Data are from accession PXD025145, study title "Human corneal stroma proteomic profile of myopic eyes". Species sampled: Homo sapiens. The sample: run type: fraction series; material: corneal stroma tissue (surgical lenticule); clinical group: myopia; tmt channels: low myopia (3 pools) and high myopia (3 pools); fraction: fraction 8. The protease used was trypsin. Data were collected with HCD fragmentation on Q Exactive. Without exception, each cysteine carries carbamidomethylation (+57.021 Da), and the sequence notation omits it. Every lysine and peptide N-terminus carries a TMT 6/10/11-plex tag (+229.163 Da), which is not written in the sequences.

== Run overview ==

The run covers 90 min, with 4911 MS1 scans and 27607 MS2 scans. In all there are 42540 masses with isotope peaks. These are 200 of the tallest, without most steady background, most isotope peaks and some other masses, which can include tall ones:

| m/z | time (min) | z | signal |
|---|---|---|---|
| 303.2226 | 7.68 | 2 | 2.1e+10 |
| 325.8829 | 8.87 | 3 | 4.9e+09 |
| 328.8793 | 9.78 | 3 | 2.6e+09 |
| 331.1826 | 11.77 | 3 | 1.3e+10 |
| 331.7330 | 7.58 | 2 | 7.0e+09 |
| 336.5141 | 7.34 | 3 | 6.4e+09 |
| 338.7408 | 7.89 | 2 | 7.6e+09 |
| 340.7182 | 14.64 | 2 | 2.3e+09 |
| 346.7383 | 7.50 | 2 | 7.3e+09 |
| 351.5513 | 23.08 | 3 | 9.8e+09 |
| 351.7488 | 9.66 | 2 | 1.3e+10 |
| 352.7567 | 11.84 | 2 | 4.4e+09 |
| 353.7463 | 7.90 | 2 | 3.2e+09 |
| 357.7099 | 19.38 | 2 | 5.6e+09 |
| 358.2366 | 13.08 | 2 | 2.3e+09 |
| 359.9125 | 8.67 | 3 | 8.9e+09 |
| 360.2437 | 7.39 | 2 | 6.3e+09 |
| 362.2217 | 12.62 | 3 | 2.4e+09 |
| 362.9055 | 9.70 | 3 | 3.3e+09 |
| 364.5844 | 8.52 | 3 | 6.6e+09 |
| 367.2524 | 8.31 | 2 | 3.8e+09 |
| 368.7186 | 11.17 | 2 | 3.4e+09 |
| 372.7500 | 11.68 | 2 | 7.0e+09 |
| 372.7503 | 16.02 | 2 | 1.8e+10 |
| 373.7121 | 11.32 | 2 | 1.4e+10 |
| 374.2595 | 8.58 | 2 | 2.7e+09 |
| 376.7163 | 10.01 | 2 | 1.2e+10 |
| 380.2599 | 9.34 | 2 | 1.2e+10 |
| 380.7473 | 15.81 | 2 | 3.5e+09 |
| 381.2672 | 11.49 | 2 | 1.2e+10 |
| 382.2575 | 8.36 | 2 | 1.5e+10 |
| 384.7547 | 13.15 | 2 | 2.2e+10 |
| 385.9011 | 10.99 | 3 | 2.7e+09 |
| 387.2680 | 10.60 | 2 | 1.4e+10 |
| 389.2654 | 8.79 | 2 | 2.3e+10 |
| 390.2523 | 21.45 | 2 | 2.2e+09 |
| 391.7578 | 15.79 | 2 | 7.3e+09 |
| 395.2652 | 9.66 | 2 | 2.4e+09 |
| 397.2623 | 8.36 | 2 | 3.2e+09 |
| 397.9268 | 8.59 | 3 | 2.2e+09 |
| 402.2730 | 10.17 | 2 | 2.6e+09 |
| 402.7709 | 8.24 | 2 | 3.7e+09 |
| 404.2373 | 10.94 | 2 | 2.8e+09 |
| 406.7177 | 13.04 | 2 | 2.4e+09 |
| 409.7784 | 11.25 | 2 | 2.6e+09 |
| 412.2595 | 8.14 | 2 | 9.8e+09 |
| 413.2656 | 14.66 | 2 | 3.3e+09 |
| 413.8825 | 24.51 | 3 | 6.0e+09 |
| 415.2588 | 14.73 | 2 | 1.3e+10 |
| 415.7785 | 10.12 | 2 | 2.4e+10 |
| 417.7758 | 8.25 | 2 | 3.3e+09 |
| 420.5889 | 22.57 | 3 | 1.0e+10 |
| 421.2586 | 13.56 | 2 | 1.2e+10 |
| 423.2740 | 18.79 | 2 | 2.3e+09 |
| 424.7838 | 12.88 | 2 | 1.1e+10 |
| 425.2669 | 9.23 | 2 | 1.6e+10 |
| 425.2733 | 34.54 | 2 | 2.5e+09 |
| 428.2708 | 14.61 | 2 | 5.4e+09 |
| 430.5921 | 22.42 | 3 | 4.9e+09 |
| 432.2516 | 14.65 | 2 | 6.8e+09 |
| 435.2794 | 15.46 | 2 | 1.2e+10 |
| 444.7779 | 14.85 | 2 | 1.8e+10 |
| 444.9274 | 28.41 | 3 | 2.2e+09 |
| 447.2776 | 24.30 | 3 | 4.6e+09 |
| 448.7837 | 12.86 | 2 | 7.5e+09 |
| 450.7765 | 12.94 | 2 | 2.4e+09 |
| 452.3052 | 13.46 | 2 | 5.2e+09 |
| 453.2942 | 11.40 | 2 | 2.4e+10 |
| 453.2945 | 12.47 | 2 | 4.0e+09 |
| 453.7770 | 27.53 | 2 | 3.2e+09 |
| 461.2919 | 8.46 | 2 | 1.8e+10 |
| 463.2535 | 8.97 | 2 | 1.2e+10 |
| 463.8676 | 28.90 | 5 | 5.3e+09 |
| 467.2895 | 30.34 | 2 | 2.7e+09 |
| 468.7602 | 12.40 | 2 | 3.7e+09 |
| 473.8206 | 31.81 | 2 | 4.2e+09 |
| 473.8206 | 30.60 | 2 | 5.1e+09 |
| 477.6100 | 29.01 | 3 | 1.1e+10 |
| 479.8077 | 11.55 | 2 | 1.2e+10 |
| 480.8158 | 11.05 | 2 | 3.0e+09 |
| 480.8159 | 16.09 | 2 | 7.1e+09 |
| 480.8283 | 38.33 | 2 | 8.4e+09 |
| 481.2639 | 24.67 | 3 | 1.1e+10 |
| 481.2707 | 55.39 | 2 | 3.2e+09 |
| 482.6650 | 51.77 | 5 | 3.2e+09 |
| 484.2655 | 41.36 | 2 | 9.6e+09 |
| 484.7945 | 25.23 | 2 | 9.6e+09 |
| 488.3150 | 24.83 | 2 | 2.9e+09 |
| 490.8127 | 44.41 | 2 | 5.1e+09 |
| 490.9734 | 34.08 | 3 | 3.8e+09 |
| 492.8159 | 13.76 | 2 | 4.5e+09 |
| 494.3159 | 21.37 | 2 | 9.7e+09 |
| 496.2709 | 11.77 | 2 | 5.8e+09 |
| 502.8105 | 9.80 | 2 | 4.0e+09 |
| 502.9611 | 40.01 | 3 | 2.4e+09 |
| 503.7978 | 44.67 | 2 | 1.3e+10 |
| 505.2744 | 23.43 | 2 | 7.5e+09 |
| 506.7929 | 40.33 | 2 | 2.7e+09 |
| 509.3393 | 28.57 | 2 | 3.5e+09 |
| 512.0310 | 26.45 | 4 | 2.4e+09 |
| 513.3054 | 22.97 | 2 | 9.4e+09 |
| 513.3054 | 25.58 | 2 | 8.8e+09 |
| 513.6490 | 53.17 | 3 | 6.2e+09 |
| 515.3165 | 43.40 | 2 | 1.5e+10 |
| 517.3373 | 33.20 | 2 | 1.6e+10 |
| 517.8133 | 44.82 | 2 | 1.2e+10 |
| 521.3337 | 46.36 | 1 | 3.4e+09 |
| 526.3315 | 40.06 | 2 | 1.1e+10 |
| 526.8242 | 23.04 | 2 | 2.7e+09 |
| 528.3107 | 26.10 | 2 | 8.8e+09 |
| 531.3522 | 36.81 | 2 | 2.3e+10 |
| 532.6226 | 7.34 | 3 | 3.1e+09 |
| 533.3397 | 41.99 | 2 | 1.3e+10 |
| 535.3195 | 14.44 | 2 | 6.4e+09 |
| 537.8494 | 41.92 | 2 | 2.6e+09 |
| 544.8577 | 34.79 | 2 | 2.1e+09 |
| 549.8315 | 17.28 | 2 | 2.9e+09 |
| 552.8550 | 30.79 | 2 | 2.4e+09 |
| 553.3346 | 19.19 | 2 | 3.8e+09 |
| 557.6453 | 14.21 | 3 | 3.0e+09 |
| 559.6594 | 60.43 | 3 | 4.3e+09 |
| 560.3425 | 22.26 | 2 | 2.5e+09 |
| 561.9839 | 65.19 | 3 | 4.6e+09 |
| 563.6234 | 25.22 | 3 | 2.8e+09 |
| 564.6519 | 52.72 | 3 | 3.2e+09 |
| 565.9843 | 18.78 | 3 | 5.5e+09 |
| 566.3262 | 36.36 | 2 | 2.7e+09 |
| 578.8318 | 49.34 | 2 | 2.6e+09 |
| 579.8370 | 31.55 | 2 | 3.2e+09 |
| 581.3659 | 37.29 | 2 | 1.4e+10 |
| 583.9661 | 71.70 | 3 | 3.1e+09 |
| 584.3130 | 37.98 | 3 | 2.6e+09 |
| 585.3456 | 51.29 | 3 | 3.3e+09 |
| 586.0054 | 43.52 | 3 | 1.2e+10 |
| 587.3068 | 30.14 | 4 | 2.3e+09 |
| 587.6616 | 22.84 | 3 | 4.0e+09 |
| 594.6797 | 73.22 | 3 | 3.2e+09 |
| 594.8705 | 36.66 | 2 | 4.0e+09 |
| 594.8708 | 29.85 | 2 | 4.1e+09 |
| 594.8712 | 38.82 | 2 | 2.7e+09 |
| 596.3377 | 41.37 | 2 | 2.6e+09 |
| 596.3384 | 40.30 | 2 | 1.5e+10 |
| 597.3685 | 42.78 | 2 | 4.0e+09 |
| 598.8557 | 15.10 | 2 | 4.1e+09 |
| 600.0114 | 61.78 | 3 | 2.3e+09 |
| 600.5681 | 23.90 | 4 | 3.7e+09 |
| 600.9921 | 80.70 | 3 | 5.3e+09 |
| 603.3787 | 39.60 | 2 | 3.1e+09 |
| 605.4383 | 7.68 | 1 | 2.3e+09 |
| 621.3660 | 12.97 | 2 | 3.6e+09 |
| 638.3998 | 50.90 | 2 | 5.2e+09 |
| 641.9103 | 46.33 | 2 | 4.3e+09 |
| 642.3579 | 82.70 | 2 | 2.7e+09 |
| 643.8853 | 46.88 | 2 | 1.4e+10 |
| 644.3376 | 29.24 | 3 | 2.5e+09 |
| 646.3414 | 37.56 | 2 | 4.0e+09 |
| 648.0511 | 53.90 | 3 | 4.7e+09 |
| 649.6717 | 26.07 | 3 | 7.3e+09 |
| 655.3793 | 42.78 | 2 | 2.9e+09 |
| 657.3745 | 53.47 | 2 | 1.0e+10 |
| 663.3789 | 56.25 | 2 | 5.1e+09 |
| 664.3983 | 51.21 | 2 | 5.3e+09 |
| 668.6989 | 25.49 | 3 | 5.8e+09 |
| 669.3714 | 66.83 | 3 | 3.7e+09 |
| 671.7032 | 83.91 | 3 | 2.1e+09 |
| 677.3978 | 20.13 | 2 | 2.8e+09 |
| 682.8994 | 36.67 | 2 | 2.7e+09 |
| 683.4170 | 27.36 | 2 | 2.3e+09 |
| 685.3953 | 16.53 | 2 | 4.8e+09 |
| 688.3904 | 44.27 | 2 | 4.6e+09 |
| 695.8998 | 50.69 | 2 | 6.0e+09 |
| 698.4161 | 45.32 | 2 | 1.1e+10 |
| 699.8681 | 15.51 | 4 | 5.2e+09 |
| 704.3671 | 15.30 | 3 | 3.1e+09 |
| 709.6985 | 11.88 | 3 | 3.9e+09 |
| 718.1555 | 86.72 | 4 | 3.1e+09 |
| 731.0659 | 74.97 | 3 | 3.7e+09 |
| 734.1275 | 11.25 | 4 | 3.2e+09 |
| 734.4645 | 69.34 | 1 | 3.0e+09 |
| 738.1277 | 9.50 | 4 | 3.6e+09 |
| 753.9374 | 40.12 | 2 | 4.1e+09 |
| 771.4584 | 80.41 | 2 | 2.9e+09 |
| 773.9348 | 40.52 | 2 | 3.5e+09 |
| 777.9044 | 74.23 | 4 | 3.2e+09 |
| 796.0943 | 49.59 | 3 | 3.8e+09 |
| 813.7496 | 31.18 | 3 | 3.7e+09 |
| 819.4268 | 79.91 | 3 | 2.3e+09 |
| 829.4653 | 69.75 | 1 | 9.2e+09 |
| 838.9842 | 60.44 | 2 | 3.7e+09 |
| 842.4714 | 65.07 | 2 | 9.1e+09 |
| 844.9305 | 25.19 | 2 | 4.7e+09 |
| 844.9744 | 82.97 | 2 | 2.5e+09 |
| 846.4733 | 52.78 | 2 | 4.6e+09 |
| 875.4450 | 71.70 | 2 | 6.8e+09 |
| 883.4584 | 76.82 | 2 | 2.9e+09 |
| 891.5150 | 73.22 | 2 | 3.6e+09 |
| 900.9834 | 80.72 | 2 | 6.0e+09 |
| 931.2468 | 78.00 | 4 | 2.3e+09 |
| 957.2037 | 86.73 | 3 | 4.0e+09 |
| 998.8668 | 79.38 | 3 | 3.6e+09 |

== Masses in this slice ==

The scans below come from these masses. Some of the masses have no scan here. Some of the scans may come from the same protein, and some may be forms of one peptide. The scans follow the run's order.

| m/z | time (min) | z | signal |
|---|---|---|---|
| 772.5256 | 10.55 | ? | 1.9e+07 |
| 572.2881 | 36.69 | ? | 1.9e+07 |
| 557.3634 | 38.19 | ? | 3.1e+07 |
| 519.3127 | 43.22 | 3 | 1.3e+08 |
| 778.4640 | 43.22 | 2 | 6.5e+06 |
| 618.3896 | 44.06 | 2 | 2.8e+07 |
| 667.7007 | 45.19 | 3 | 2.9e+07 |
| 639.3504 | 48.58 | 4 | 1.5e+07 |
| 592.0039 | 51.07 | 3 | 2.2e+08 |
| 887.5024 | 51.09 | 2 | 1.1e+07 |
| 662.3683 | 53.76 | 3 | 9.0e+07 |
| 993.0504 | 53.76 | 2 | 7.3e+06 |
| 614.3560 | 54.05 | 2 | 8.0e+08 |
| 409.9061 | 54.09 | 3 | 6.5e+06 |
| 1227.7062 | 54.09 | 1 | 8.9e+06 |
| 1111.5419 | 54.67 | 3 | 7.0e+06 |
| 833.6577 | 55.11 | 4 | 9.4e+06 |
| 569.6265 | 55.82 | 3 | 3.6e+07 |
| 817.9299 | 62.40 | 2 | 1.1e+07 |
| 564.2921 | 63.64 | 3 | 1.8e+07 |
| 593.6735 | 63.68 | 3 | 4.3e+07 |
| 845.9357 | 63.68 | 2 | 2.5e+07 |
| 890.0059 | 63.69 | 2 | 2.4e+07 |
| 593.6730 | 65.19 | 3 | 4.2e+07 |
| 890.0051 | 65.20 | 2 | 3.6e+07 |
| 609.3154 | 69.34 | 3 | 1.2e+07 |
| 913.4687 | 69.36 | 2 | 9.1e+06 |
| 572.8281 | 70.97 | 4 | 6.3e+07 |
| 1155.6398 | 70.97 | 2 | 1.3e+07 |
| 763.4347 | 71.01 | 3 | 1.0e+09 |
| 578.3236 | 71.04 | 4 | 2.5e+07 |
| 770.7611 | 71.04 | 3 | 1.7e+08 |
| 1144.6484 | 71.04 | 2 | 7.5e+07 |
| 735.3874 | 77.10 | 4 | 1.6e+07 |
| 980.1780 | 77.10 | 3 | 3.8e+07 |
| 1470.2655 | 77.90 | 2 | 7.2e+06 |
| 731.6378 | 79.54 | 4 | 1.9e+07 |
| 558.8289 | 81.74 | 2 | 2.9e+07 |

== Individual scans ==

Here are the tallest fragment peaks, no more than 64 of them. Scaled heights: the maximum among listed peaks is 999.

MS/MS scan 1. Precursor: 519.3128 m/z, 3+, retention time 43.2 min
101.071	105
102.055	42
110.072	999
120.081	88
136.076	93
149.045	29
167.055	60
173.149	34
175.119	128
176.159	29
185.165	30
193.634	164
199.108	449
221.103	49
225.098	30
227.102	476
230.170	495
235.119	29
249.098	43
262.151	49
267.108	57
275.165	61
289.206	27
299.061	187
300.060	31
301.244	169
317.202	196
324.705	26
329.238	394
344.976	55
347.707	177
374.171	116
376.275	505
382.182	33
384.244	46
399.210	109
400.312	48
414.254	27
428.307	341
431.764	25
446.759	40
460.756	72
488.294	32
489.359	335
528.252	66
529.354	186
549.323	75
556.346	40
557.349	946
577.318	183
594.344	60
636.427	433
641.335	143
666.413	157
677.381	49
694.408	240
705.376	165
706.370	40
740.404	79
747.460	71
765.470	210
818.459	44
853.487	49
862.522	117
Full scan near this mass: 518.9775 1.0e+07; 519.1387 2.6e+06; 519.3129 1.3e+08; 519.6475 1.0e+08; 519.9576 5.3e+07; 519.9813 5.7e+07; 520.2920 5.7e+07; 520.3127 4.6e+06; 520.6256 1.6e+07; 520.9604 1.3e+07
First choice: VVEHPEFLK
Match probability: 99%
From: Gelsolin (GSN, P06396)
Annotated peaks:
102.06  immonium E
110.07  immonium H
120.08  immonium F
199.11  PE-28 internal
227.10  PE internal
230.17  tag ion
235.12  HP internal
249.10  EH-18 internal
267.11  EH internal
301.24  a1
329.24  b1
347.71  b4^2
374.17  PEF internal
376.28  y1
400.31  a2
428.31  b2
431.76  y5^2
460.76  b6^2
489.36  y2
529.35  a3
557.35  b3
636.43  y3
666.41  a4
694.41  b4
747.46  y4-18
765.47  y4
862.52  y5

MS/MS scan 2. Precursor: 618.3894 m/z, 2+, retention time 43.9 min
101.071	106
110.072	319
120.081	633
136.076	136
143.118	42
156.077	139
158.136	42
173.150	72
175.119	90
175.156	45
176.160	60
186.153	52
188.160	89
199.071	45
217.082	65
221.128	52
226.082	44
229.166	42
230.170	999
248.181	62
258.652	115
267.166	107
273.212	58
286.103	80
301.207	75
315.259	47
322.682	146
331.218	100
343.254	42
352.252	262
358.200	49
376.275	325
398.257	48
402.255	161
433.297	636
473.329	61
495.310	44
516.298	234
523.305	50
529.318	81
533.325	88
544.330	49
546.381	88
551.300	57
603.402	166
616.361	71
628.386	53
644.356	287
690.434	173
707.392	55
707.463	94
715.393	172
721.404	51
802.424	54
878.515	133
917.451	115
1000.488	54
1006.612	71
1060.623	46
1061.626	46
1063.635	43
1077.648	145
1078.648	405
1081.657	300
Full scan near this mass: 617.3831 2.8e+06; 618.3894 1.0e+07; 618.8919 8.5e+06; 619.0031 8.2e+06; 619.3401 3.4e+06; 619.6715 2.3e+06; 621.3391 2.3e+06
First choice: no peptide assigned

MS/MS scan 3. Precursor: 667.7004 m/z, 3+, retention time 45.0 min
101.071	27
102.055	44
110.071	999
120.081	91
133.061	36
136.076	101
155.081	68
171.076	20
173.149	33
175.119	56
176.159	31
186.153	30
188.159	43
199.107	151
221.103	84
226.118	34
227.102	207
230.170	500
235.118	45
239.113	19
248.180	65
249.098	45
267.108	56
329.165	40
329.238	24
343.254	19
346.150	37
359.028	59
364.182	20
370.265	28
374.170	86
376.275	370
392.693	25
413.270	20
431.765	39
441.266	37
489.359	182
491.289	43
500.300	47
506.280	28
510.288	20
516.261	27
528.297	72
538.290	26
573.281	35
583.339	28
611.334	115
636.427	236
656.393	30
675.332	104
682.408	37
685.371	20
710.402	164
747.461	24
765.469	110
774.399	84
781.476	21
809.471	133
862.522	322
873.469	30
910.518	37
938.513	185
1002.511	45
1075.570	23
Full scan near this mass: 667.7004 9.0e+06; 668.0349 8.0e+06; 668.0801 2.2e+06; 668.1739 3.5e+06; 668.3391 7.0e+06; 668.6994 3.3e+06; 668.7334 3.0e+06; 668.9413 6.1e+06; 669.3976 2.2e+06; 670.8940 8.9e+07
Relative to scan 1, the neutral mass is about 445.16 Da heavier. Shared peaks include scan 1's y1, y2, y3, y4, y5 and y5^2. Shifted by that mass: scan 1's b1 to 774.40 (b5 here), b2 to 873.47 (b6 here), b3 to 1002.51 (b7 here).
First choice: PNSM[+15.9949]VVEHPEFLK
Match probability: 99%
From: Gelsolin (GSN, P06396)
Annotated peaks:
102.06  immonium E
110.07  immonium H
120.08  immonium F
199.11  PE-28 internal
227.10  PE internal
230.17  tag ion
235.12  HP internal
239.11  EH-28 internal
249.10  EH-18 internal
267.11  EH internal
374.17  PEF internal
376.28  y1
413.27  a2
431.77  y5^2
441.27  b2
489.36  y2
491.29  y6-18^2
510.29  b3-18
528.30  b3
611.33  b4-64
636.43  y3
675.33  b4
710.40  b5-64
747.46  y4-18
765.47  y4
774.40  b5
809.47  b6-64
862.52  y5
873.47  b6
938.51  b7-64
1002.51  b7
1075.57  b8-64

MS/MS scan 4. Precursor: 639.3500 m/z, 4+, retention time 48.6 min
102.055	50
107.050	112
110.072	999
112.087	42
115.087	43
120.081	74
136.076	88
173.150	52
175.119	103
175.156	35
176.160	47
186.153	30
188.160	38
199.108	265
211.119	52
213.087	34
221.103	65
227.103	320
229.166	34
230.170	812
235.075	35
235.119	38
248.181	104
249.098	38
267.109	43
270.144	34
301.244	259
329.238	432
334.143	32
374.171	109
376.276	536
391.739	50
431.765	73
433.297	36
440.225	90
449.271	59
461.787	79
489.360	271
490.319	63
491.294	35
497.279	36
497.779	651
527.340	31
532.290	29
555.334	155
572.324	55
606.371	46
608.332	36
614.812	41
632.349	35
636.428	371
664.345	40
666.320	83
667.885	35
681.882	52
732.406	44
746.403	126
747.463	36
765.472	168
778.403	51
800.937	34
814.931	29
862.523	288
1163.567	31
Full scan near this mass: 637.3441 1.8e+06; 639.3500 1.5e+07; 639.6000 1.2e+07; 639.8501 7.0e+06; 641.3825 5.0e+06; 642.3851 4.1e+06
Against scan 3, this peptide measures about 553.29 Da heavier. Recurring here: that scan's y1, y2, y3, y4, y5 and y5^2.
First choice: VPEARPN[+0.9840]SM[+15.9949]VVEHPEFLK
Match probability: 98%
From: Gelsolin (GSN, P06396)
Annotated peaks:
102.06  immonium E
110.07  immonium H
112.09  immonium R-17
120.08  immonium F
199.11  PE-28 internal
213.09  PN[+0.9840] internal
227.10  PE internal
230.17  tag ion
235.08  SM[+15.9949] internal
235.12  HP internal
249.10  EH-18 internal
267.11  EH internal
301.24  a1
329.24  b1
334.14  SM[+15.9949]V internal
374.17  PEF internal
376.28  y1
391.74  b5^2
431.77  y5^2
440.23  ARPN[+0.9840] internal
489.36  y2
491.29  y6-18^2
497.78  b7^2
527.34  a3
532.29  b8-18^2
555.33  b3
614.81  b9^2
636.43  y3
664.35  b10^2
666.32  PEARPN[+0.9840] internal
747.46  y4-18
765.47  y4
778.40  b12^2
862.52  y5

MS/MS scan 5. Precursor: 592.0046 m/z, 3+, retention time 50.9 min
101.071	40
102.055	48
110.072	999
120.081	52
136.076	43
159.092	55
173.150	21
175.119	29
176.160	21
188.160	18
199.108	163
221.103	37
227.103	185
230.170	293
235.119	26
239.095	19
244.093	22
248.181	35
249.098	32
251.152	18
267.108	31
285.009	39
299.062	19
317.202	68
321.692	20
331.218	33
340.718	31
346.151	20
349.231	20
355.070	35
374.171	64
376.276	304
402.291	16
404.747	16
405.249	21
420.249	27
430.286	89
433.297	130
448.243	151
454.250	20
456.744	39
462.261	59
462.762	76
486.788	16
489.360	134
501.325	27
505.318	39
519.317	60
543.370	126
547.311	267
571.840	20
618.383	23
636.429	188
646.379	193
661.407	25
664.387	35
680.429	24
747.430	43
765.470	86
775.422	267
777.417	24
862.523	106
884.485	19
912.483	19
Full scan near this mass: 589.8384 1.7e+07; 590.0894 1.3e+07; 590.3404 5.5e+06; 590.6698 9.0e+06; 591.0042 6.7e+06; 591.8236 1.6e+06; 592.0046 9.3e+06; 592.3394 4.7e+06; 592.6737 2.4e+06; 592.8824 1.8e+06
Against scan 1, the neutral mass is about 218.08 Da heavier. Recurring here: that scan's y1, y2, y3, y4 and y5. Moved by the same mass, divided by the ion's charge: scan 1's b1 to 547.31 (b3 here), b2 to 646.38 (b4 here), b3 to 775.42 (b5 here), b4 to 912.48 (b6 here), b4^2 to 456.74 (b6^2 here).
First choice: SMVVEHPEFLK
Match probability: 99%
From: Gelsolin (GSN, P06396)
Annotated peaks:
102.06  immonium E
110.07  immonium H
120.08  immonium F
199.11  PE-28 internal
227.10  PE internal
230.17  tag ion
235.12  HP internal
249.10  EH-18 internal
267.11  EH internal
317.20  b1
374.17  PEF internal
376.28  y1
420.25  a2
448.24  b2
456.74  b6^2
489.36  y2
519.32  a3
547.31  b3
618.38  a4
636.43  y3
646.38  b4
747.43  a5
765.47  y4
775.42  b5
862.52  y5
884.49  a6
912.48  b6

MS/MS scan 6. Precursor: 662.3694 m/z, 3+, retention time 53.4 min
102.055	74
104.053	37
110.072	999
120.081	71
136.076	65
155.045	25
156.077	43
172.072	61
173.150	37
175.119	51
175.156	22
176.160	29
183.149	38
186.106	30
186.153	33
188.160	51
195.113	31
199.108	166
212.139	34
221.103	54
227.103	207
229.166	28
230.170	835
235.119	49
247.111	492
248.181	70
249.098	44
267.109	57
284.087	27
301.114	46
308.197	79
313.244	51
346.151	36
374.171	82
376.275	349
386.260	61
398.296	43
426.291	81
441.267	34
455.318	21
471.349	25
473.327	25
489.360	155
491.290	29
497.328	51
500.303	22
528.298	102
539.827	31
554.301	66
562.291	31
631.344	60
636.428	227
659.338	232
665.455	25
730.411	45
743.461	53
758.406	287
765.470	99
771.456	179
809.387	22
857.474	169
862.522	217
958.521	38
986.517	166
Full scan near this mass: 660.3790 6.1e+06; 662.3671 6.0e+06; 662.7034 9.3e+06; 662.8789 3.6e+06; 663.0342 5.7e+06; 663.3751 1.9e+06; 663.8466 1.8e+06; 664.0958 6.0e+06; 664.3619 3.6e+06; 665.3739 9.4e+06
Relative to scan 3, the neutral mass is about 15.99 Da lighter. The peaks in common include scan 3's b2, b3, y1, y2, y3, y4 and y5. Shifted by that mass: that scan's b4 to 659.34, b5 to 758.41, b6 to 857.47, b7 to 986.52.
First choice: PNSMVVEHPEFLK
Match probability: 99%
From: Gelsolin (GSN, P06396)
Annotated peaks:
102.06  immonium E
104.05  immonium M
110.07  immonium H
120.08  immonium F
199.11  PE-28 internal
227.10  PE internal
230.17  tag ion
235.12  HP internal
249.10  EH-18 internal
267.11  EH internal
374.17  PEF internal
376.28  y1
441.27  b2
471.35  y2-18
489.36  y2
491.29  y6-18^2
528.30  b3
562.29  b8^2
631.34  a4
636.43  y3
659.34  b4
730.41  a5
758.41  b5
765.47  y4
857.47  b6
862.52  y5
958.52  a7
986.52  b7

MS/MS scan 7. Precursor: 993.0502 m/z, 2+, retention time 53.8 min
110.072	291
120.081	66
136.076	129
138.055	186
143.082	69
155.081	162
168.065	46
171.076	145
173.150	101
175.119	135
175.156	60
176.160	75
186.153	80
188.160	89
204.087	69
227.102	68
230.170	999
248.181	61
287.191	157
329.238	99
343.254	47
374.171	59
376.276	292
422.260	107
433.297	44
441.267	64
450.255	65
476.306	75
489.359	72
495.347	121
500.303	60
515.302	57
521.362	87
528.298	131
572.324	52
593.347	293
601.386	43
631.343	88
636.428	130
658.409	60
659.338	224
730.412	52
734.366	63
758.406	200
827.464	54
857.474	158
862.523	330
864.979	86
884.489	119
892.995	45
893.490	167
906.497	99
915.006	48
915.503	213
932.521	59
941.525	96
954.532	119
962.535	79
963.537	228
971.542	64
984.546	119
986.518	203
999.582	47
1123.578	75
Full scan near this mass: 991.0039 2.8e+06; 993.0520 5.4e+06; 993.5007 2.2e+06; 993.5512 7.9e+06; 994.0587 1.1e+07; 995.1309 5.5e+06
Same neutral mass as scan 6, at another charge and at about the same time. Recurring here: that scan's b4, b5, b6, b7, y1, y2, y3 and y5.
First choice: PNSMVVEHPEFLK
Match probability: 99%
From: Gelsolin (GSN, P06396)
Annotated peaks:
110.07  immonium H
120.08  immonium F
230.17  tag ion
374.17  PEF internal
376.28  y1
441.27  b2
489.36  y2
528.30  b3
631.34  a4
636.43  y3
659.34  b4
730.41  a5
758.41  b5
857.47  b6
862.52  y5
986.52  b7
999.58  y6
1123.58  b8

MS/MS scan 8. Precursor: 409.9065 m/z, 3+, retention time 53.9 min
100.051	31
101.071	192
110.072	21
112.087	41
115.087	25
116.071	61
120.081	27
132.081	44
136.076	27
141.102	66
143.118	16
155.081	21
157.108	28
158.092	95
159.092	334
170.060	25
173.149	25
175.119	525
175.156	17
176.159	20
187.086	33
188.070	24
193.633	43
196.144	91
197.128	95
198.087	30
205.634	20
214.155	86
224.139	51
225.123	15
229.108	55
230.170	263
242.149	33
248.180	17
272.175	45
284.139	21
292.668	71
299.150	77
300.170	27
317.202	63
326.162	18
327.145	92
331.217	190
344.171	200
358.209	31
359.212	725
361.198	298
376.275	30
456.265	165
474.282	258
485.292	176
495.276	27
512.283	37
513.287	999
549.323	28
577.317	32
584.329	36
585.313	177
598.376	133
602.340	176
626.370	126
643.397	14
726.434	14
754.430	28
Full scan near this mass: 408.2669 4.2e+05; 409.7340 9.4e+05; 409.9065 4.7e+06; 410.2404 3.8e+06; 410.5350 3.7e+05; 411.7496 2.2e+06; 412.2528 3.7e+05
First choice: EPGLQIWR
Match probability: 99%
From: Gelsolin (GSN, P06396)
Annotated peaks:
101.07  immonium Q
112.09  immonium R-17
155.08  PG internal
157.11  y1-18
158.09  y1-17
159.09  immonium W
175.12  y1
214.16  LQ-28 internal
230.17  tag ion
242.15  LQ internal
272.18  IW-28 internal
300.17  IW internal
331.22  a1
344.17  y2-17
359.21  b1
361.20  y2
456.27  b2
474.28  y3
485.29  a3
495.28  b3-18
513.29  b3
584.33  y4-18
585.31  y4-17
598.38  a4
602.34  y4
626.37  b4
726.43  a5
754.43  b5

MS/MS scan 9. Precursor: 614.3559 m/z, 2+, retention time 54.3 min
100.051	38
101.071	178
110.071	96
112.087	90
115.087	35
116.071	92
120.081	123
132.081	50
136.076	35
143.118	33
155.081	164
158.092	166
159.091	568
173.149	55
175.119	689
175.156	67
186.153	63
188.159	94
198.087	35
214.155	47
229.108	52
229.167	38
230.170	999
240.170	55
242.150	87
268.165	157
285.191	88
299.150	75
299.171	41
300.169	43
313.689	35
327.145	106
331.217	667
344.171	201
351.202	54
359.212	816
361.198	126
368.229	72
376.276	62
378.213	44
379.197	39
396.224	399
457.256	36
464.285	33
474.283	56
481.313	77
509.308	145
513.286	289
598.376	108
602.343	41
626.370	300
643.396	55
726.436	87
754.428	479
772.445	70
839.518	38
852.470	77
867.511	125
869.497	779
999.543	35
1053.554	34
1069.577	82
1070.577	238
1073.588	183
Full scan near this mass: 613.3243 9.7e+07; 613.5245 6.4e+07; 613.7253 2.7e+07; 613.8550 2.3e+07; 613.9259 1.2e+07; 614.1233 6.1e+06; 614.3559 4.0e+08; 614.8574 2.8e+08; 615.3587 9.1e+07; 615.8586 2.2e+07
Same neutral mass as scan 8, at another charge and at about the same time. The peaks in common include that scan's b1, b3, b4, b5, y1, y2, y3 and y4.
First choice: EPGLQIWR
Match probability: 99%
From: Gelsolin (GSN, P06396)
Annotated peaks:
101.07  immonium Q
112.09  immonium R-17
155.08  PG internal
158.09  y1-17
159.09  immonium W
175.12  y1
214.16  LQ-28 internal
230.17  tag ion
242.15  LQ internal
268.17  PGL internal
299.17  GLQ internal
300.17  IW internal
331.22  a1
344.17  y2-17
359.21  b1
361.20  y2
378.21  y6-17^2
396.22  PGLQ internal
457.26  y3-17
474.28  y3
509.31  PGLQI internal
513.29  b3
598.38  a4
602.34  y4
626.37  b4
726.44  a5
754.43  b5
772.45  y6
839.52  a6
852.47  y7-17
867.51  b6
869.50  y7

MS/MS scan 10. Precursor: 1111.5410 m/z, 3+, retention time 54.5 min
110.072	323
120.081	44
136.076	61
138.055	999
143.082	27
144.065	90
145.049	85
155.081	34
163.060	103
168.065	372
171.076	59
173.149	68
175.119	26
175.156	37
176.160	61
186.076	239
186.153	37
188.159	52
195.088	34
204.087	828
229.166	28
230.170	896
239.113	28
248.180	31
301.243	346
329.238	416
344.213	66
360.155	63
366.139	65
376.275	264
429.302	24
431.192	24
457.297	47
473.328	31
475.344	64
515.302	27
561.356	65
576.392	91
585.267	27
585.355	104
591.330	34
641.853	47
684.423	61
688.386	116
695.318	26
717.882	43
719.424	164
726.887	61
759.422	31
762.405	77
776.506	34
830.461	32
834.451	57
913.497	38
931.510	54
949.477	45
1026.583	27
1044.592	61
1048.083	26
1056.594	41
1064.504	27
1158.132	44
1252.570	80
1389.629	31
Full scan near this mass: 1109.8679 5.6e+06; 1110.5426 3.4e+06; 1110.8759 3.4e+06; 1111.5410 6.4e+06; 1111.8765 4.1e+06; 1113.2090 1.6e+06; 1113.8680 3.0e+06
First choice: VPFDAATLHTSTAMAAQHGMDDDGTGQK as its M+1 isotope
Match probability: 98%
From: Gelsolin (GSN, P06396)
Annotated peaks:
110.07  immonium H
120.08  immonium F
230.17  tag ion
301.24  a1
329.24  b1
360.16  PFD internal
376.28  y1
431.19  PFDA internal
561.36  y3
591.33  b9^2
641.85  b10^2
688.39  b4
695.32  y11^2
719.42  y5
726.89  b12-18^2
759.42  b5
762.41  b13-18^2
830.46  b6
834.45  y6
913.50  b7-18
931.51  b7
949.48  y7
1026.58  b8-18
1044.59  b8
1064.50  y8
1252.57  y10
1389.63  y11

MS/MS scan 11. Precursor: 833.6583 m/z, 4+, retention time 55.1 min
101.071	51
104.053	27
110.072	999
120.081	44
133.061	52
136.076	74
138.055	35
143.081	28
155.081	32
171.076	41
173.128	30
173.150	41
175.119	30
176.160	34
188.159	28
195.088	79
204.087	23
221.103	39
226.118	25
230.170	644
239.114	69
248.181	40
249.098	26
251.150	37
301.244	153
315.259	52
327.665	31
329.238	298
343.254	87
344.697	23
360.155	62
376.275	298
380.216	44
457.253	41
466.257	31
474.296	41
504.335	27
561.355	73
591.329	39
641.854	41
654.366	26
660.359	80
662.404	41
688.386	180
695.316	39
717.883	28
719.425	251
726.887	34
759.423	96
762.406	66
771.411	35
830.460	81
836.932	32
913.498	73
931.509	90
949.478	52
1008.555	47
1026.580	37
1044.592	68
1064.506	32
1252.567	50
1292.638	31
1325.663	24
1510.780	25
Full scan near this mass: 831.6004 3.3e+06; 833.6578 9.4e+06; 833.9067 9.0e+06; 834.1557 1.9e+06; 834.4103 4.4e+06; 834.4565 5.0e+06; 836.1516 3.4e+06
First choice: VPFDAATLHTSTAMAAQHGMDDDGTGQK
Match probability: 99%
From: Gelsolin (GSN, P06396)
Annotated peaks:
101.07  immonium Q
104.05  immonium M
110.07  immonium H
120.08  immonium F
143.08  AA internal
195.09  HG internal
221.10  HT-18 internal
230.17  tag ion
239.11  HT internal
251.15  LH internal
301.24  a1
329.24  b1
360.16  PFD internal
376.28  y1
504.34  y2
561.36  y3
591.33  b9^2
641.85  b10^2
662.40  y4
688.39  b4
695.32  y11^2
719.43  y5
726.89  b12-18^2
759.42  b5
762.41  b13-18^2
771.41  b13^2
830.46  b6
836.93  b14^2
913.50  b7-18
931.51  b7
949.48  y7
1026.58  b8-18
1044.59  b8
1064.51  y8
1252.57  y10

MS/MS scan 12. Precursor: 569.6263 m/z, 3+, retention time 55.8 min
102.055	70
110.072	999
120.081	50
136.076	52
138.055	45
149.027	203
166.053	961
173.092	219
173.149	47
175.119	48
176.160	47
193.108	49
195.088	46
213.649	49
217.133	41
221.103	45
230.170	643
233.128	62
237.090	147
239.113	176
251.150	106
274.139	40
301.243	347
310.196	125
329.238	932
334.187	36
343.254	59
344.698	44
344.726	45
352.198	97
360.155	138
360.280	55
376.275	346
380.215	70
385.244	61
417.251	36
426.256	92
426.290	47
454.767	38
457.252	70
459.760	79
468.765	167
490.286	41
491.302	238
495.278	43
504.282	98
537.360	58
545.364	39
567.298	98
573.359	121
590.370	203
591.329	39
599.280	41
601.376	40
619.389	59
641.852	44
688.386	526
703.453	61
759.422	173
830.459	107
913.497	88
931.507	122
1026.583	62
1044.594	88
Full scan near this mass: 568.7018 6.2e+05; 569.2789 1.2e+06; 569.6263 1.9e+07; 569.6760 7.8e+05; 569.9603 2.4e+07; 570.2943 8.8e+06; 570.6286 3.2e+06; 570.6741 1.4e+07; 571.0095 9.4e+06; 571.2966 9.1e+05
Relative to scan 11, this peptide measures about 1624.75 Da lighter. The peaks in common include scan 11's b1, b4, b5, b6, b7, b8, b9^2 and b10^2.
First choice: VPFDAATLHTSTAM[+15.9949]
Match probability: 99%
From: Gelsolin (GSN, P06396)
Annotated peaks:
102.06  y1-64
110.07  immonium H
120.08  immonium F
166.05  y1
173.09  y2-64
221.10  HT-18 internal
230.17  tag ion
237.09  y2
239.11  HT internal
251.15  LH internal
274.14  y3-64
301.24  a1
329.24  b1
334.19  TLH-18 internal
352.20  TLH internal
360.16  PFD internal
426.29  b2
545.36  a3
573.36  b3
591.33  b9^2
599.28  y6-64
641.85  b10^2
688.39  b4
759.42  b5
830.46  b6
913.50  b7-18
931.51  b7
1026.58  b8-18
1044.59  b8

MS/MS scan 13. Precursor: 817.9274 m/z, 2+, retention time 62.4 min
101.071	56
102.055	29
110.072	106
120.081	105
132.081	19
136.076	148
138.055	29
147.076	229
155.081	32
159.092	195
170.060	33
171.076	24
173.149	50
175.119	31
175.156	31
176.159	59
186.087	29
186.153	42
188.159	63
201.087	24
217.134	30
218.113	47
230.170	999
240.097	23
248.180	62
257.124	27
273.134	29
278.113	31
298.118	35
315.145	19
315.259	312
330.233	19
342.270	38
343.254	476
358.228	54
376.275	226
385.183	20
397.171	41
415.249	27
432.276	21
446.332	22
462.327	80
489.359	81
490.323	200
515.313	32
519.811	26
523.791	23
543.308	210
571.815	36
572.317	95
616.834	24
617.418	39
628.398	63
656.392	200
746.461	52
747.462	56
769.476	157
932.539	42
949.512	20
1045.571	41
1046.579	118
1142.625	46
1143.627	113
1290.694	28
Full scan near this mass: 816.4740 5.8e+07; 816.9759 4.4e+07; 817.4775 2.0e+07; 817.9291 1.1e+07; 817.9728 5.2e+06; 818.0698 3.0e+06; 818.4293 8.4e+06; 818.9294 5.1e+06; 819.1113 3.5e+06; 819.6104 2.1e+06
First choice: QGQIIYNWQGAQ
Match probability: 99%
From: Gelsolin (GSN, P06396)
Annotated peaks:
101.07  immonium Q
136.08  immonium Y
147.08  y1
159.09  immonium W
201.09  y2-17
218.11  y2
230.17  tag ion
257.12  y3-18
330.23  a1
358.23  b1
385.18  y4-18
415.25  b2
515.31  a3
543.31  b3
628.40  a4
656.39  b4
769.48  b5
932.54  b6
1046.58  b7

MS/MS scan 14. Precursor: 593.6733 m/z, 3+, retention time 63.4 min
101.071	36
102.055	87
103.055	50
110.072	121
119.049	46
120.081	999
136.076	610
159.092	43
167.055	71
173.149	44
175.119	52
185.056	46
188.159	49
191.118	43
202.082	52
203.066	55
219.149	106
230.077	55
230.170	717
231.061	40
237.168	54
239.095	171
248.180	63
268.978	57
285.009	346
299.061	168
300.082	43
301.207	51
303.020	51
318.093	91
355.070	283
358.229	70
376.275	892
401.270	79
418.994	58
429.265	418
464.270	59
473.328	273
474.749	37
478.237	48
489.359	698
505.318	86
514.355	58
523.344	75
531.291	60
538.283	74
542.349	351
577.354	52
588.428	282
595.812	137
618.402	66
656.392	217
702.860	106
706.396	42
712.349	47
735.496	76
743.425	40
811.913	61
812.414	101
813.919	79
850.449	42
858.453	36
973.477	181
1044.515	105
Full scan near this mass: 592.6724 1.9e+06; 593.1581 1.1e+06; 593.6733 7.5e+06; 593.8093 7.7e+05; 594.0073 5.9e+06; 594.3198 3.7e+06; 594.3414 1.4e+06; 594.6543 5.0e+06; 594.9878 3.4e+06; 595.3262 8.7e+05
First choice: AGALNSN[+0.9840]DAFVLK
Match probability: 98%
From: Gelsolin (GSN, P06396)
Annotated peaks:
120.08  immonium F
185.06  SN[+0.9840]-18 internal
202.08  NS internal
203.07  SN[+0.9840] internal
230.17  tag ion
231.06  N[+0.9840]D internal
300.08  SN[+0.9840]D-18 internal
301.21  b1
318.09  SN[+0.9840]D internal
358.23  b2
376.28  y1
401.27  a3
429.27  b3
489.36  y2
514.36  a4
542.35  b4
588.43  y3
656.39  b5
735.50  y4
743.43  b6
858.45  b7
973.48  b8
1044.52  b9

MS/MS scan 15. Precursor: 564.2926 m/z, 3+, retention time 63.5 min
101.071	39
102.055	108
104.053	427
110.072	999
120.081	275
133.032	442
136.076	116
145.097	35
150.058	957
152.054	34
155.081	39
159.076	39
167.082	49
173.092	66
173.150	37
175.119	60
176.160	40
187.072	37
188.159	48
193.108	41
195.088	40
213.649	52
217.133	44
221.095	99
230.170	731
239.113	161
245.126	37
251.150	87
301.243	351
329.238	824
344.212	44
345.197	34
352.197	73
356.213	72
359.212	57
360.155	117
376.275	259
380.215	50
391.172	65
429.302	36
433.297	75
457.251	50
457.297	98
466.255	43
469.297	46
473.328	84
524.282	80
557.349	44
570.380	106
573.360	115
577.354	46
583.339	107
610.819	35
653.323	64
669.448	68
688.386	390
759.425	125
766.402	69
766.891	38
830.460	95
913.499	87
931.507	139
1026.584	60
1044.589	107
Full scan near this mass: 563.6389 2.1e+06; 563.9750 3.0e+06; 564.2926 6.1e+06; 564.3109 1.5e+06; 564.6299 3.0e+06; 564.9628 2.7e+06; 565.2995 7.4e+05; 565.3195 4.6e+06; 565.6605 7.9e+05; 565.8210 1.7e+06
Against scan 12, the neutral mass is about 16.00 Da lighter. The peaks in common include scan 12's b1, b3, b4, b5, b6, b7 and b8. Shifted by that mass: scan 12's y2 to 221.10.
First choice: VPFDAATLHTSTAM
Match probability: 99%
From: Gelsolin (GSN, P06396)
Annotated peaks:
104.05  immonium M
110.07  immonium H
120.08  immonium F
145.10  AT-28 internal
150.06  y1
155.08  AT-18 internal
159.08  DA-28 internal
173.09  AT internal
187.07  DA internal
221.10  y2
230.17  tag ion
239.11  HT internal
251.15  LH internal
301.24  a1
329.24  b1
352.20  TLH internal
360.16  PFD internal
573.36  b3
688.39  b4
759.43  b5
830.46  b6
913.50  b7-18
931.51  b7
1026.58  b8-18
1044.59  b8

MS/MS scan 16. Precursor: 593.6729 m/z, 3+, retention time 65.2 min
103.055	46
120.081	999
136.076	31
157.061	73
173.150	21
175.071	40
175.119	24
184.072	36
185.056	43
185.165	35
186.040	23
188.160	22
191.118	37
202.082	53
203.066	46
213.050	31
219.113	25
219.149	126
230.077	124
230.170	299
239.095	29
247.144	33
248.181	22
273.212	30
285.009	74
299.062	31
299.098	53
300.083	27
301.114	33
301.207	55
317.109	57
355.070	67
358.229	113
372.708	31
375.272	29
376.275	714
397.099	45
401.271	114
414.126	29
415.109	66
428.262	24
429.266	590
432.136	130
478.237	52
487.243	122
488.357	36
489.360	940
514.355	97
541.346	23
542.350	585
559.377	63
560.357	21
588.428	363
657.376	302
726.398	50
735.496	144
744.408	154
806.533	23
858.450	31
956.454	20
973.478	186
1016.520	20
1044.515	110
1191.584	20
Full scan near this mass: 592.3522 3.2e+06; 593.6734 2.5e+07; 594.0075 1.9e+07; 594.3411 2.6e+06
The same precursor as scan 14, but 2 min later. A modification may sit on another residue here, which would move the fragments between the two sites. Shared peaks include that scan's b4, b7, b8, b9, y1, y2, y3 and y4.
First choice: AGALN[+0.9840]SNDAFVLK
Match probability: 99%
From: Gelsolin (GSN, P06396)
Annotated peaks:
120.08  immonium F
175.07  N[+0.9840]S-28 internal
184.07  SN-18 internal
185.06  N[+0.9840]S-18 internal
191.12  AF-28 internal
202.08  SN internal
203.07  N[+0.9840]S internal
219.11  AF internal
219.15  FV-28 internal
230.08  ND internal
230.17  tag ion
247.14  FV internal
273.21  a1
299.10  N[+0.9840]SN-18 internal
301.11  NDA internal
301.21  b1
317.11  N[+0.9840]SN internal
358.23  b2
376.28  y1
401.27  a3
429.27  b3
432.14  N[+0.9840]SND internal
489.36  y2
514.36  a4
542.35  b4
588.43  y3
657.38  b5
726.40  b6-18
735.50  y4
744.41  b6
806.53  y5
858.45  b7
956.45  b8-17
973.48  b8
1016.52  a9
1044.52  b9
1191.58  b10

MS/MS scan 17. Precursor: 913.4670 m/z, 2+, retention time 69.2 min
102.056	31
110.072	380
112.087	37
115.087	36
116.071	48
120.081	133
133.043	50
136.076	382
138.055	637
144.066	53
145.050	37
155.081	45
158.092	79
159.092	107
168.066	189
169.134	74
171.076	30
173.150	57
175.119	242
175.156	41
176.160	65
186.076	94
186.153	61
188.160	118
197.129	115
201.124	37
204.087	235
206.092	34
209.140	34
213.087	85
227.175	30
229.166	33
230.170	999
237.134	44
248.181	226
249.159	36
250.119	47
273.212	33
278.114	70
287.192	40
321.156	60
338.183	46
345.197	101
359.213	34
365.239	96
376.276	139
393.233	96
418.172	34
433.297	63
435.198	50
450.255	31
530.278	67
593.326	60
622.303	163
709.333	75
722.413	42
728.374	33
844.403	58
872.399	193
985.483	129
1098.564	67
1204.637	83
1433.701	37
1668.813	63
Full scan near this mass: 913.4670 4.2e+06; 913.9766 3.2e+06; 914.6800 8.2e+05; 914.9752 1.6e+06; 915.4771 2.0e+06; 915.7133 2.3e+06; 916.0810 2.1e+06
First choice: YGGDSYIILYNYR
Match probability: 99%
From: Gelsolin (GSN, P06396)
Annotated peaks:
112.09  immonium R-17
136.08  immonium Y
158.09  y1-17
175.12  y1
230.17  tag ion
321.16  y2-17
338.18  y2
365.24  a1
393.23  b1
435.20  y3-17
450.26  b2
622.30  b4
709.33  b5
728.37  y5
844.40  a6
872.40  b6
985.48  b7
1098.56  b8
1204.64  y9
1433.70  y12

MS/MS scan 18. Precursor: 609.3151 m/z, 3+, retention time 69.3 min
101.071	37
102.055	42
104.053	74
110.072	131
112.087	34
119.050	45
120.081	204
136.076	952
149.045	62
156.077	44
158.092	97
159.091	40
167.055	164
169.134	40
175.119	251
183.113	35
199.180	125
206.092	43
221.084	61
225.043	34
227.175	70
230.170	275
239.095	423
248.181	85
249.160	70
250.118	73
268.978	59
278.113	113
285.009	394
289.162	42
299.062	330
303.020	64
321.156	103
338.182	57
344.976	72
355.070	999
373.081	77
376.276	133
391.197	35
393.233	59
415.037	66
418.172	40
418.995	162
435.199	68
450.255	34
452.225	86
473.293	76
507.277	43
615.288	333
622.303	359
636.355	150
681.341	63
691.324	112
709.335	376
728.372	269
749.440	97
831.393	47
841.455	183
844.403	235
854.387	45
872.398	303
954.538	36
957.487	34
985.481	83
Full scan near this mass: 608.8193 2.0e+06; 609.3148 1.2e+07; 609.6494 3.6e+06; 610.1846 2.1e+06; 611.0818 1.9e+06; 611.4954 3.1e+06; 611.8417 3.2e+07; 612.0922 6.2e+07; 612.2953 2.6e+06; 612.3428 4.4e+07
The same neutral mass as scan 17, in a different charge state and at about the same time. The peaks in common include scan 17's b2, b4, b5, b6, b7, y1, y2 and y5.
First choice: YGGDSYIILYNYR
Match probability: 99%
From: Gelsolin (GSN, P06396)
Annotated peaks:
112.09  immonium R-17
136.08  immonium Y
158.09  y1-17
175.12  y1
199.18  II-28 internal
227.18  II internal
230.17  tag ion
250.12  YN-28 internal
278.11  YN internal
321.16  y2-17
338.18  y2
391.20  LYN internal
393.23  b1
435.20  y3-17
450.26  b2
452.23  y3
507.28  b3
615.29  y4
622.30  b4
681.34  a5
691.32  b5-18
709.34  b5
728.37  y5
841.46  y6
844.40  a6
854.39  b6-18
872.40  b6
954.54  y7
957.49  a7
985.48  b7

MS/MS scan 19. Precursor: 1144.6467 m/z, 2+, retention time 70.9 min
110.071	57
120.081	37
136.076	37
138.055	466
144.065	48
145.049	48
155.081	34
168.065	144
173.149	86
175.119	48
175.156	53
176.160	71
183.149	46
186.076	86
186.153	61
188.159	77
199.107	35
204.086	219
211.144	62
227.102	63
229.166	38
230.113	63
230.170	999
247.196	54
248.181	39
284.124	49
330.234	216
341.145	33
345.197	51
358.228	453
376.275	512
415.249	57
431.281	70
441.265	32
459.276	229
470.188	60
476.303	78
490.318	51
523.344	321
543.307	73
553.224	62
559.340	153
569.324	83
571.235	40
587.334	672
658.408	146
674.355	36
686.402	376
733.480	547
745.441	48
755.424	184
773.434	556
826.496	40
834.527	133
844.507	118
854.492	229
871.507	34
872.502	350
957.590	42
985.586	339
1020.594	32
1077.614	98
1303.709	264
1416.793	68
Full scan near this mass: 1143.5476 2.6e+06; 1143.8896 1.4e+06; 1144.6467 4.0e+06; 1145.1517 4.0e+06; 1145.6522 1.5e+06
First choice: QTQVSVLPEGGETPLFK
Match probability: 99%
From: Gelsolin (GSN, P06396)
Annotated peaks:
120.08  immonium F
183.15  LP-28 internal
199.11  TP internal
211.14  LP internal
227.10  PE internal
230.11  TQ internal
230.17  tag ion
284.12  PEG internal
330.23  a1
341.15  PEGG internal
358.23  b1
376.28  y1
431.28  a2
441.27  b2-18
459.28  b2
470.19  PEGGE internal
523.34  y2
559.34  a3
569.32  b3-18
571.24  PEGGET internal
587.33  b3
658.41  a4
686.40  b4
733.48  y4
745.44  a5
755.42  b5-18
773.43  b5
834.53  y5
844.51  a6
854.49  b6-18
872.50  b6
957.59  a7
985.59  b7
1020.59  y7
1077.61  y8
1303.71  y10
1416.79  y11

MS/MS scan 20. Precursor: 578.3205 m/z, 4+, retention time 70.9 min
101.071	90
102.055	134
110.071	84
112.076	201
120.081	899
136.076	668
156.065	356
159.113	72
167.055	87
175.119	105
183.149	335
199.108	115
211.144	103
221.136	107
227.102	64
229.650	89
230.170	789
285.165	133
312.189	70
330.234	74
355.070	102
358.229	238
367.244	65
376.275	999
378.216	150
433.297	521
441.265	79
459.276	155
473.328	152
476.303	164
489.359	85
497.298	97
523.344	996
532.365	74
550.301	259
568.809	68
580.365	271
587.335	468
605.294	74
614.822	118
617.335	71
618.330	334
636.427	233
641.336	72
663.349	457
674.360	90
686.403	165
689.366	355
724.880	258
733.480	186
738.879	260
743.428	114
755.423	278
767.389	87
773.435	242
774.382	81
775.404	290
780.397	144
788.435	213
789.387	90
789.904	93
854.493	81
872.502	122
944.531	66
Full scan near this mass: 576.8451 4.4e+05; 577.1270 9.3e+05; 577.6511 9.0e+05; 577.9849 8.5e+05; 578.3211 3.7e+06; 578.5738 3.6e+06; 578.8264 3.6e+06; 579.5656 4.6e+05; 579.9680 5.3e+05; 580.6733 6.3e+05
Relative to scan 19, this peptide measures about 21.97 Da heavier. Recurring here: scan 19's b2, b3, b4, b5, b6, y1, y2 and y4.
First choice: QTQVSVLPEGGETPLFK + a sodium ion in place of a proton (+21.982 Da) (site open)
Match probability: 90%
From: Gelsolin (GSN, P06396)
Annotated peaks:
101.07  immonium Q
102.06  immonium E
120.08  immonium F
183.15  LP-28 internal
199.11  TP internal
211.14  LP internal
230.17  tag ion
312.19  TPL internal
330.23  a1
358.23  b1
367.24  y4^2
376.28  y1
441.27  b2-18
459.28  b2
523.34  y2
587.34  b3
614.82  y9^2
636.43  y3
663.35  y10^2
686.40  b4
733.48  y4
755.42  b5-18
773.44  b5
854.49  b6-18
872.50  b6

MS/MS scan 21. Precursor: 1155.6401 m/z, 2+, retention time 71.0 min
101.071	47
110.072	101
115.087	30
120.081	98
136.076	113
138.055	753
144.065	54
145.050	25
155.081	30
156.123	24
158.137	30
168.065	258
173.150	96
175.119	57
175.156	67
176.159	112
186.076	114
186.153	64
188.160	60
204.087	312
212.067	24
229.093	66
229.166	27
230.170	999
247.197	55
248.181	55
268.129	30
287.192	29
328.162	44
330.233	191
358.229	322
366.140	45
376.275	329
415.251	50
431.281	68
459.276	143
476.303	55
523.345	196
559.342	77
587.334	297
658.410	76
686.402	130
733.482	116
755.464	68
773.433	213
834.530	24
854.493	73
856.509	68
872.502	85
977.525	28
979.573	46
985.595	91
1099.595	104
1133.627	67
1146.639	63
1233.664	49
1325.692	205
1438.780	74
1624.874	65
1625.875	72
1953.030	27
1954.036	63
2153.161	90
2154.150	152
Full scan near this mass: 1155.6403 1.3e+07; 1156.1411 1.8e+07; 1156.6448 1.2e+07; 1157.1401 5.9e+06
The same neutral mass as scan 20, in a different charge state and at about the same time. Shared peaks include scan 20's b2, b3, b4, b5, b6, y1, y2 and y4.
First choice: QTQVSVLPEGGETPLFK, carrying a sodium ion in place of a proton (+21.982 Da) at an undetermined site
Match probability: 90%
From: Gelsolin (GSN, P06396)
Annotated peaks:
101.07  immonium Q
120.08  immonium F
230.17  tag ion
330.23  a1
358.23  b1
376.28  y1
431.28  a2
459.28  b2
523.35  y2
559.34  a3
587.33  b3
658.41  a4
686.40  b4
733.48  y4
773.43  b5
834.53  y5
854.49  b6-18
872.50  b6
985.60  b7
1146.64  precursor-18^2
1233.66  b9
1325.69  y10
1438.78  y11
1624.87  y13
1625.88  y13 13C

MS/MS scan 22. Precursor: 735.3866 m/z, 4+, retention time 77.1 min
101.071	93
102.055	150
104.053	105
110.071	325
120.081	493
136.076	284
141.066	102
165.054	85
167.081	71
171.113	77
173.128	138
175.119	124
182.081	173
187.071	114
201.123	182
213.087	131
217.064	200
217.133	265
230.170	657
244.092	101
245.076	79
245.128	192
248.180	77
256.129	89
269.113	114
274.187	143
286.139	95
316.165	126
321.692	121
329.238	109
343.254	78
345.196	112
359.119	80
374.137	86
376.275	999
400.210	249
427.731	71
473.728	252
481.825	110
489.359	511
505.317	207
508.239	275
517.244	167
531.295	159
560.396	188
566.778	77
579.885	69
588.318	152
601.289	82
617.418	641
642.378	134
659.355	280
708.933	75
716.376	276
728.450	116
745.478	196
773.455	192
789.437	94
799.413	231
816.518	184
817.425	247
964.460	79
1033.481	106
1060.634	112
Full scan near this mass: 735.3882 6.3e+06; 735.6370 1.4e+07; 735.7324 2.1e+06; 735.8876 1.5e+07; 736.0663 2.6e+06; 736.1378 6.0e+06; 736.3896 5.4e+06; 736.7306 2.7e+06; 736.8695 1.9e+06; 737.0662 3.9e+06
First choice: VSN[+0.9840]GAGTM[+15.9949]SVSLVADENPFAQGALK
Match probability: 95%
From: Gelsolin (GSN, P06396)
Annotated peaks:
101.07  immonium Q
102.06  immonium E
104.05  immonium M
120.08  immonium F
171.11  VA internal
173.13  SL-28 internal
187.07  AD internal
201.12  SL internal
217.13  PF-28 internal
230.17  tag ion
244.09  EN internal
245.08  DE internal
245.13  PF internal
286.14  VAD internal
316.17  PFA internal
329.24  b1
359.12  DEN internal
376.28  y1
489.36  y2
531.30  b3
560.40  y3
588.32  b4
617.42  y4
659.36  b5
716.38  b6
728.45  y5-17
745.48  y5
799.41  b7-18
816.52  y6
817.43  b7
964.46  b8
1033.48  b9-18
1060.63  y8

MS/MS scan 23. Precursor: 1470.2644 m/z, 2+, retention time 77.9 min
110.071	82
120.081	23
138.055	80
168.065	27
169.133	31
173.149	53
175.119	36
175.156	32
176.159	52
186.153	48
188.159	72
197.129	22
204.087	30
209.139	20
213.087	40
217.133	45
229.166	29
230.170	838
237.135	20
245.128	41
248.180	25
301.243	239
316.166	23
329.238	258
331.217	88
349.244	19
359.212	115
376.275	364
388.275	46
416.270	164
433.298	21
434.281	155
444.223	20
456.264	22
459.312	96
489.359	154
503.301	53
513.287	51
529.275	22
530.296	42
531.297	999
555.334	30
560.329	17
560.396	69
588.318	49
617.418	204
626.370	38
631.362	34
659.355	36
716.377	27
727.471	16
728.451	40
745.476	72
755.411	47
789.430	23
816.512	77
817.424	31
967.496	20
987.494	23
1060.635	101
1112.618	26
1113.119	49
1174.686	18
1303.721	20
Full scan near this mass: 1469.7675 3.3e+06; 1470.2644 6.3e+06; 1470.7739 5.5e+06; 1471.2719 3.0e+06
First choice: VSN[+0.9840]GAGTM[+15.9949]SVSLVADENPFAQGALK as its M+1 isotope
Match probability: 90%
From: Gelsolin (GSN, P06396)
Annotated peaks:
120.08  immonium F
217.13  PF-28 internal
230.17  tag ion
245.13  PF internal
301.24  a1
316.17  PFA internal
329.24  b1
376.28  y1
388.28  a2
416.27  b2
444.22  PFAQ internal
489.36  y2
503.30  a3
513.29  b3-18
531.30  b3
560.40  y3
588.32  b4
617.42  y4
631.36  a5
659.36  b5
716.38  b6
728.45  y5-17
745.48  y5
789.43  a7
816.51  y6
817.42  b7
987.49  b9-64
1060.64  y8
1174.69  y9
1303.72  y10

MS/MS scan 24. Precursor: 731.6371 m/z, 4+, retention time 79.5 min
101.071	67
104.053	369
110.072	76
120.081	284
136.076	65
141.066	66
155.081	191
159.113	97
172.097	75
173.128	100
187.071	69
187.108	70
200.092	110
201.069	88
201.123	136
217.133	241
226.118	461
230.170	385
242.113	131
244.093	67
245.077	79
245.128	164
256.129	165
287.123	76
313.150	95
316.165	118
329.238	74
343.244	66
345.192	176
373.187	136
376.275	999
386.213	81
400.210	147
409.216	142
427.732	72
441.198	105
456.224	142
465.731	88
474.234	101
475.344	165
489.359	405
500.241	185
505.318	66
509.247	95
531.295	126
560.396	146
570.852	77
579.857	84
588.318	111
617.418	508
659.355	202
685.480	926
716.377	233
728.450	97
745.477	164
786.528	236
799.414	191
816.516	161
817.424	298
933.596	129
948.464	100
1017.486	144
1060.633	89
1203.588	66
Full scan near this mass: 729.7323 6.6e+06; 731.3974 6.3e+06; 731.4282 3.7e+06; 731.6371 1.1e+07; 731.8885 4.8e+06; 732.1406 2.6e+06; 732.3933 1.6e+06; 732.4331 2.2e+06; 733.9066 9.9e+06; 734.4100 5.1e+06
First choice: VSN[+0.9840]GAGTMSVSLVADENPFAQGALK as its M+1 isotope
Match probability: 85%
Also possible: anything else (prob. 15%)
From: Gelsolin (GSN, P06396)
Annotated peaks:
101.07  immonium Q
104.05  immonium M
120.08  immonium F
159.11  SV-28 internal
173.13  SL-28 internal
187.07  AD internal
187.11  SV internal
201.12  SL internal
217.13  PF-28 internal
230.17  tag ion
244.09  EN internal
245.08  DE internal
245.13  PF internal
316.17  PFA internal
329.24  b1
376.28  y1
489.36  y2
531.30  b3
560.40  y3
588.32  b4
617.42  y4
659.36  b5
716.38  b6
728.45  y5-17
745.48  y5
799.41  b7-18
816.52  y6
817.42  b7
948.46  b8
1017.49  b9-18
1060.63  y8
1203.59  b11-18

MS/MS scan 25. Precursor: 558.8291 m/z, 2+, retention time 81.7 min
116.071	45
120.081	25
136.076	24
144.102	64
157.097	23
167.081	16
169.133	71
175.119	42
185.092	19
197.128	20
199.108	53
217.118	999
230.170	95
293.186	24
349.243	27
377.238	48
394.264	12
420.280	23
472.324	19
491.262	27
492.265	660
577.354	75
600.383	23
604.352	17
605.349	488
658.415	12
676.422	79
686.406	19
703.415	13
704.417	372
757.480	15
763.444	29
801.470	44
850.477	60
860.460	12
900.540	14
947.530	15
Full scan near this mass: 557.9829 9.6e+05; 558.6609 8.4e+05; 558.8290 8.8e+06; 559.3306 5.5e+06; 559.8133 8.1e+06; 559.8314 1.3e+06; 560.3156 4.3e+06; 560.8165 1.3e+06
First choice: FDLVPVPT
Match probability: 99%
From: Gelsolin (GSN, P06396)
Annotated peaks:
120.08  immonium F
169.13  VP-28 internal
197.13  VP internal
199.11  y2-18
217.12  y2
230.17  tag ion
349.24  a1
377.24  b1
492.27  b2
577.35  a3
605.35  b3
676.42  a4
686.41  b4-18
704.42  b4
801.47  b5
900.54  b6

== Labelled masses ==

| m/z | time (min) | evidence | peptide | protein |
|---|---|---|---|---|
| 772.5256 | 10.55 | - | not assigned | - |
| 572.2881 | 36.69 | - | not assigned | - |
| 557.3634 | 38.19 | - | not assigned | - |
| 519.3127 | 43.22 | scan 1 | VVEHPEFLK | GSN |
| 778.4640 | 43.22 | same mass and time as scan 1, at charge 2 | VVEHPEFLK | GSN |
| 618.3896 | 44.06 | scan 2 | not assigned | - |
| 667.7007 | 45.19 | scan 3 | PNSM[+15.9949]VVEHPEFLK | GSN |
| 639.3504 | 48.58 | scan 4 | VPEARPN[+0.9840]SM[+15.9949]VVEHPEFLK | GSN |
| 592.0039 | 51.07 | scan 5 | SMVVEHPEFLK | GSN |
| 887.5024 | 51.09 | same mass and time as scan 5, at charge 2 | SMVVEHPEFLK | GSN |
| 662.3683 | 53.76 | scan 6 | PNSMVVEHPEFLK | GSN |
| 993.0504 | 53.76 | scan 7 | PNSMVVEHPEFLK | GSN |
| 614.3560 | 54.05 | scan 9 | EPGLQIWR | GSN |
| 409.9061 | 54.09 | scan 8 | EPGLQIWR | GSN |
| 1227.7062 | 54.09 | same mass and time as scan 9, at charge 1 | EPGLQIWR | GSN |
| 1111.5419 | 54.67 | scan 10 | VPFDAATLHTSTAMAAQHGMDDDGTGQK as its M+1 isotope | GSN |
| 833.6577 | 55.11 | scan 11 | VPFDAATLHTSTAMAAQHGMDDDGTGQK | GSN |
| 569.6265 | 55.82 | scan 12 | VPFDAATLHTSTAM[+15.9949] | GSN |
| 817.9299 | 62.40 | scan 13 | QGQIIYNWQGAQ | GSN |
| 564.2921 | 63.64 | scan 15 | VPFDAATLHTSTAM | GSN |
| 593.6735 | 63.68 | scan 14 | AGALNSN[+0.9840]DAFVLK | GSN |
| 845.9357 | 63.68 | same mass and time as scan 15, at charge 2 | VPFDAATLHTSTAM | GSN |
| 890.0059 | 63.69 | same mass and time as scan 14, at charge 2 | AGALNSN[+0.9840]DAFVLK | GSN |
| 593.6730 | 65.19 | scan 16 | AGALN[+0.9840]SNDAFVLK | GSN |
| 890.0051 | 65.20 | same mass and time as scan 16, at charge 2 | AGALN[+0.9840]SNDAFVLK | GSN |
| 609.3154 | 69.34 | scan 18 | YGGDSYIILYNYR | GSN |
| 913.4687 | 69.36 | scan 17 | YGGDSYIILYNYR | GSN |
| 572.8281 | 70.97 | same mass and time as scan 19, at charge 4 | QTQVSVLPEGGETPLFK | GSN |
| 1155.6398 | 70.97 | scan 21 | QTQVSVLPEGGETPLFK with a sodium ion in place of a proton (+21.982 Da); the site is not settled | GSN |
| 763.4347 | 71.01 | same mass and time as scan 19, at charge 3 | QTQVSVLPEGGETPLFK | GSN |
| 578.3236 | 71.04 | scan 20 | QTQVSVLPEGGETPLFK with a sodium ion in place of a proton (+21.982 Da) (unlocalised) | GSN |
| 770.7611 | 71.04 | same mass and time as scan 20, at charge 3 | QTQVSVLPEGGETPLFK, carrying a sodium ion in place of a proton (+21.982 Da) at an undetermined site | GSN |
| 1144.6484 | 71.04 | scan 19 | QTQVSVLPEGGETPLFK | GSN |
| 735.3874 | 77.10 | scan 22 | VSN[+0.9840]GAGTM[+15.9949]SVSLVADENPFAQGALK | GSN |
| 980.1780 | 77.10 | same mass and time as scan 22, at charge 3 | VSN[+0.9840]GAGTM[+15.9949]SVSLVADENPFAQGALK | GSN |
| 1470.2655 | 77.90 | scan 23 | VSN[+0.9840]GAGTM[+15.9949]SVSLVADENPFAQGALK as its M+1 isotope | GSN |
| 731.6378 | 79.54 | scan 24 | VSN[+0.9840]GAGTMSVSLVADENPFAQGALK as its M+1 isotope | GSN |
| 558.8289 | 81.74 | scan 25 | FDLVPVPT | GSN |

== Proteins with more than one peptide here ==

- Scans 1, 3, 4, 5, 6, 7, 8, 9, 10, 11, 12, 13, 14, 15, 16, 17, 18, 19, 20, 21, 22, 23, 24 and 25: 13 peptides of Gelsolin (GSN, P06396). These scans cover residues 44-61, 65-72, 76-83, 303-327, 374-390, 420-447, 469-481, 486-497 and 585-597 of its 782 residues.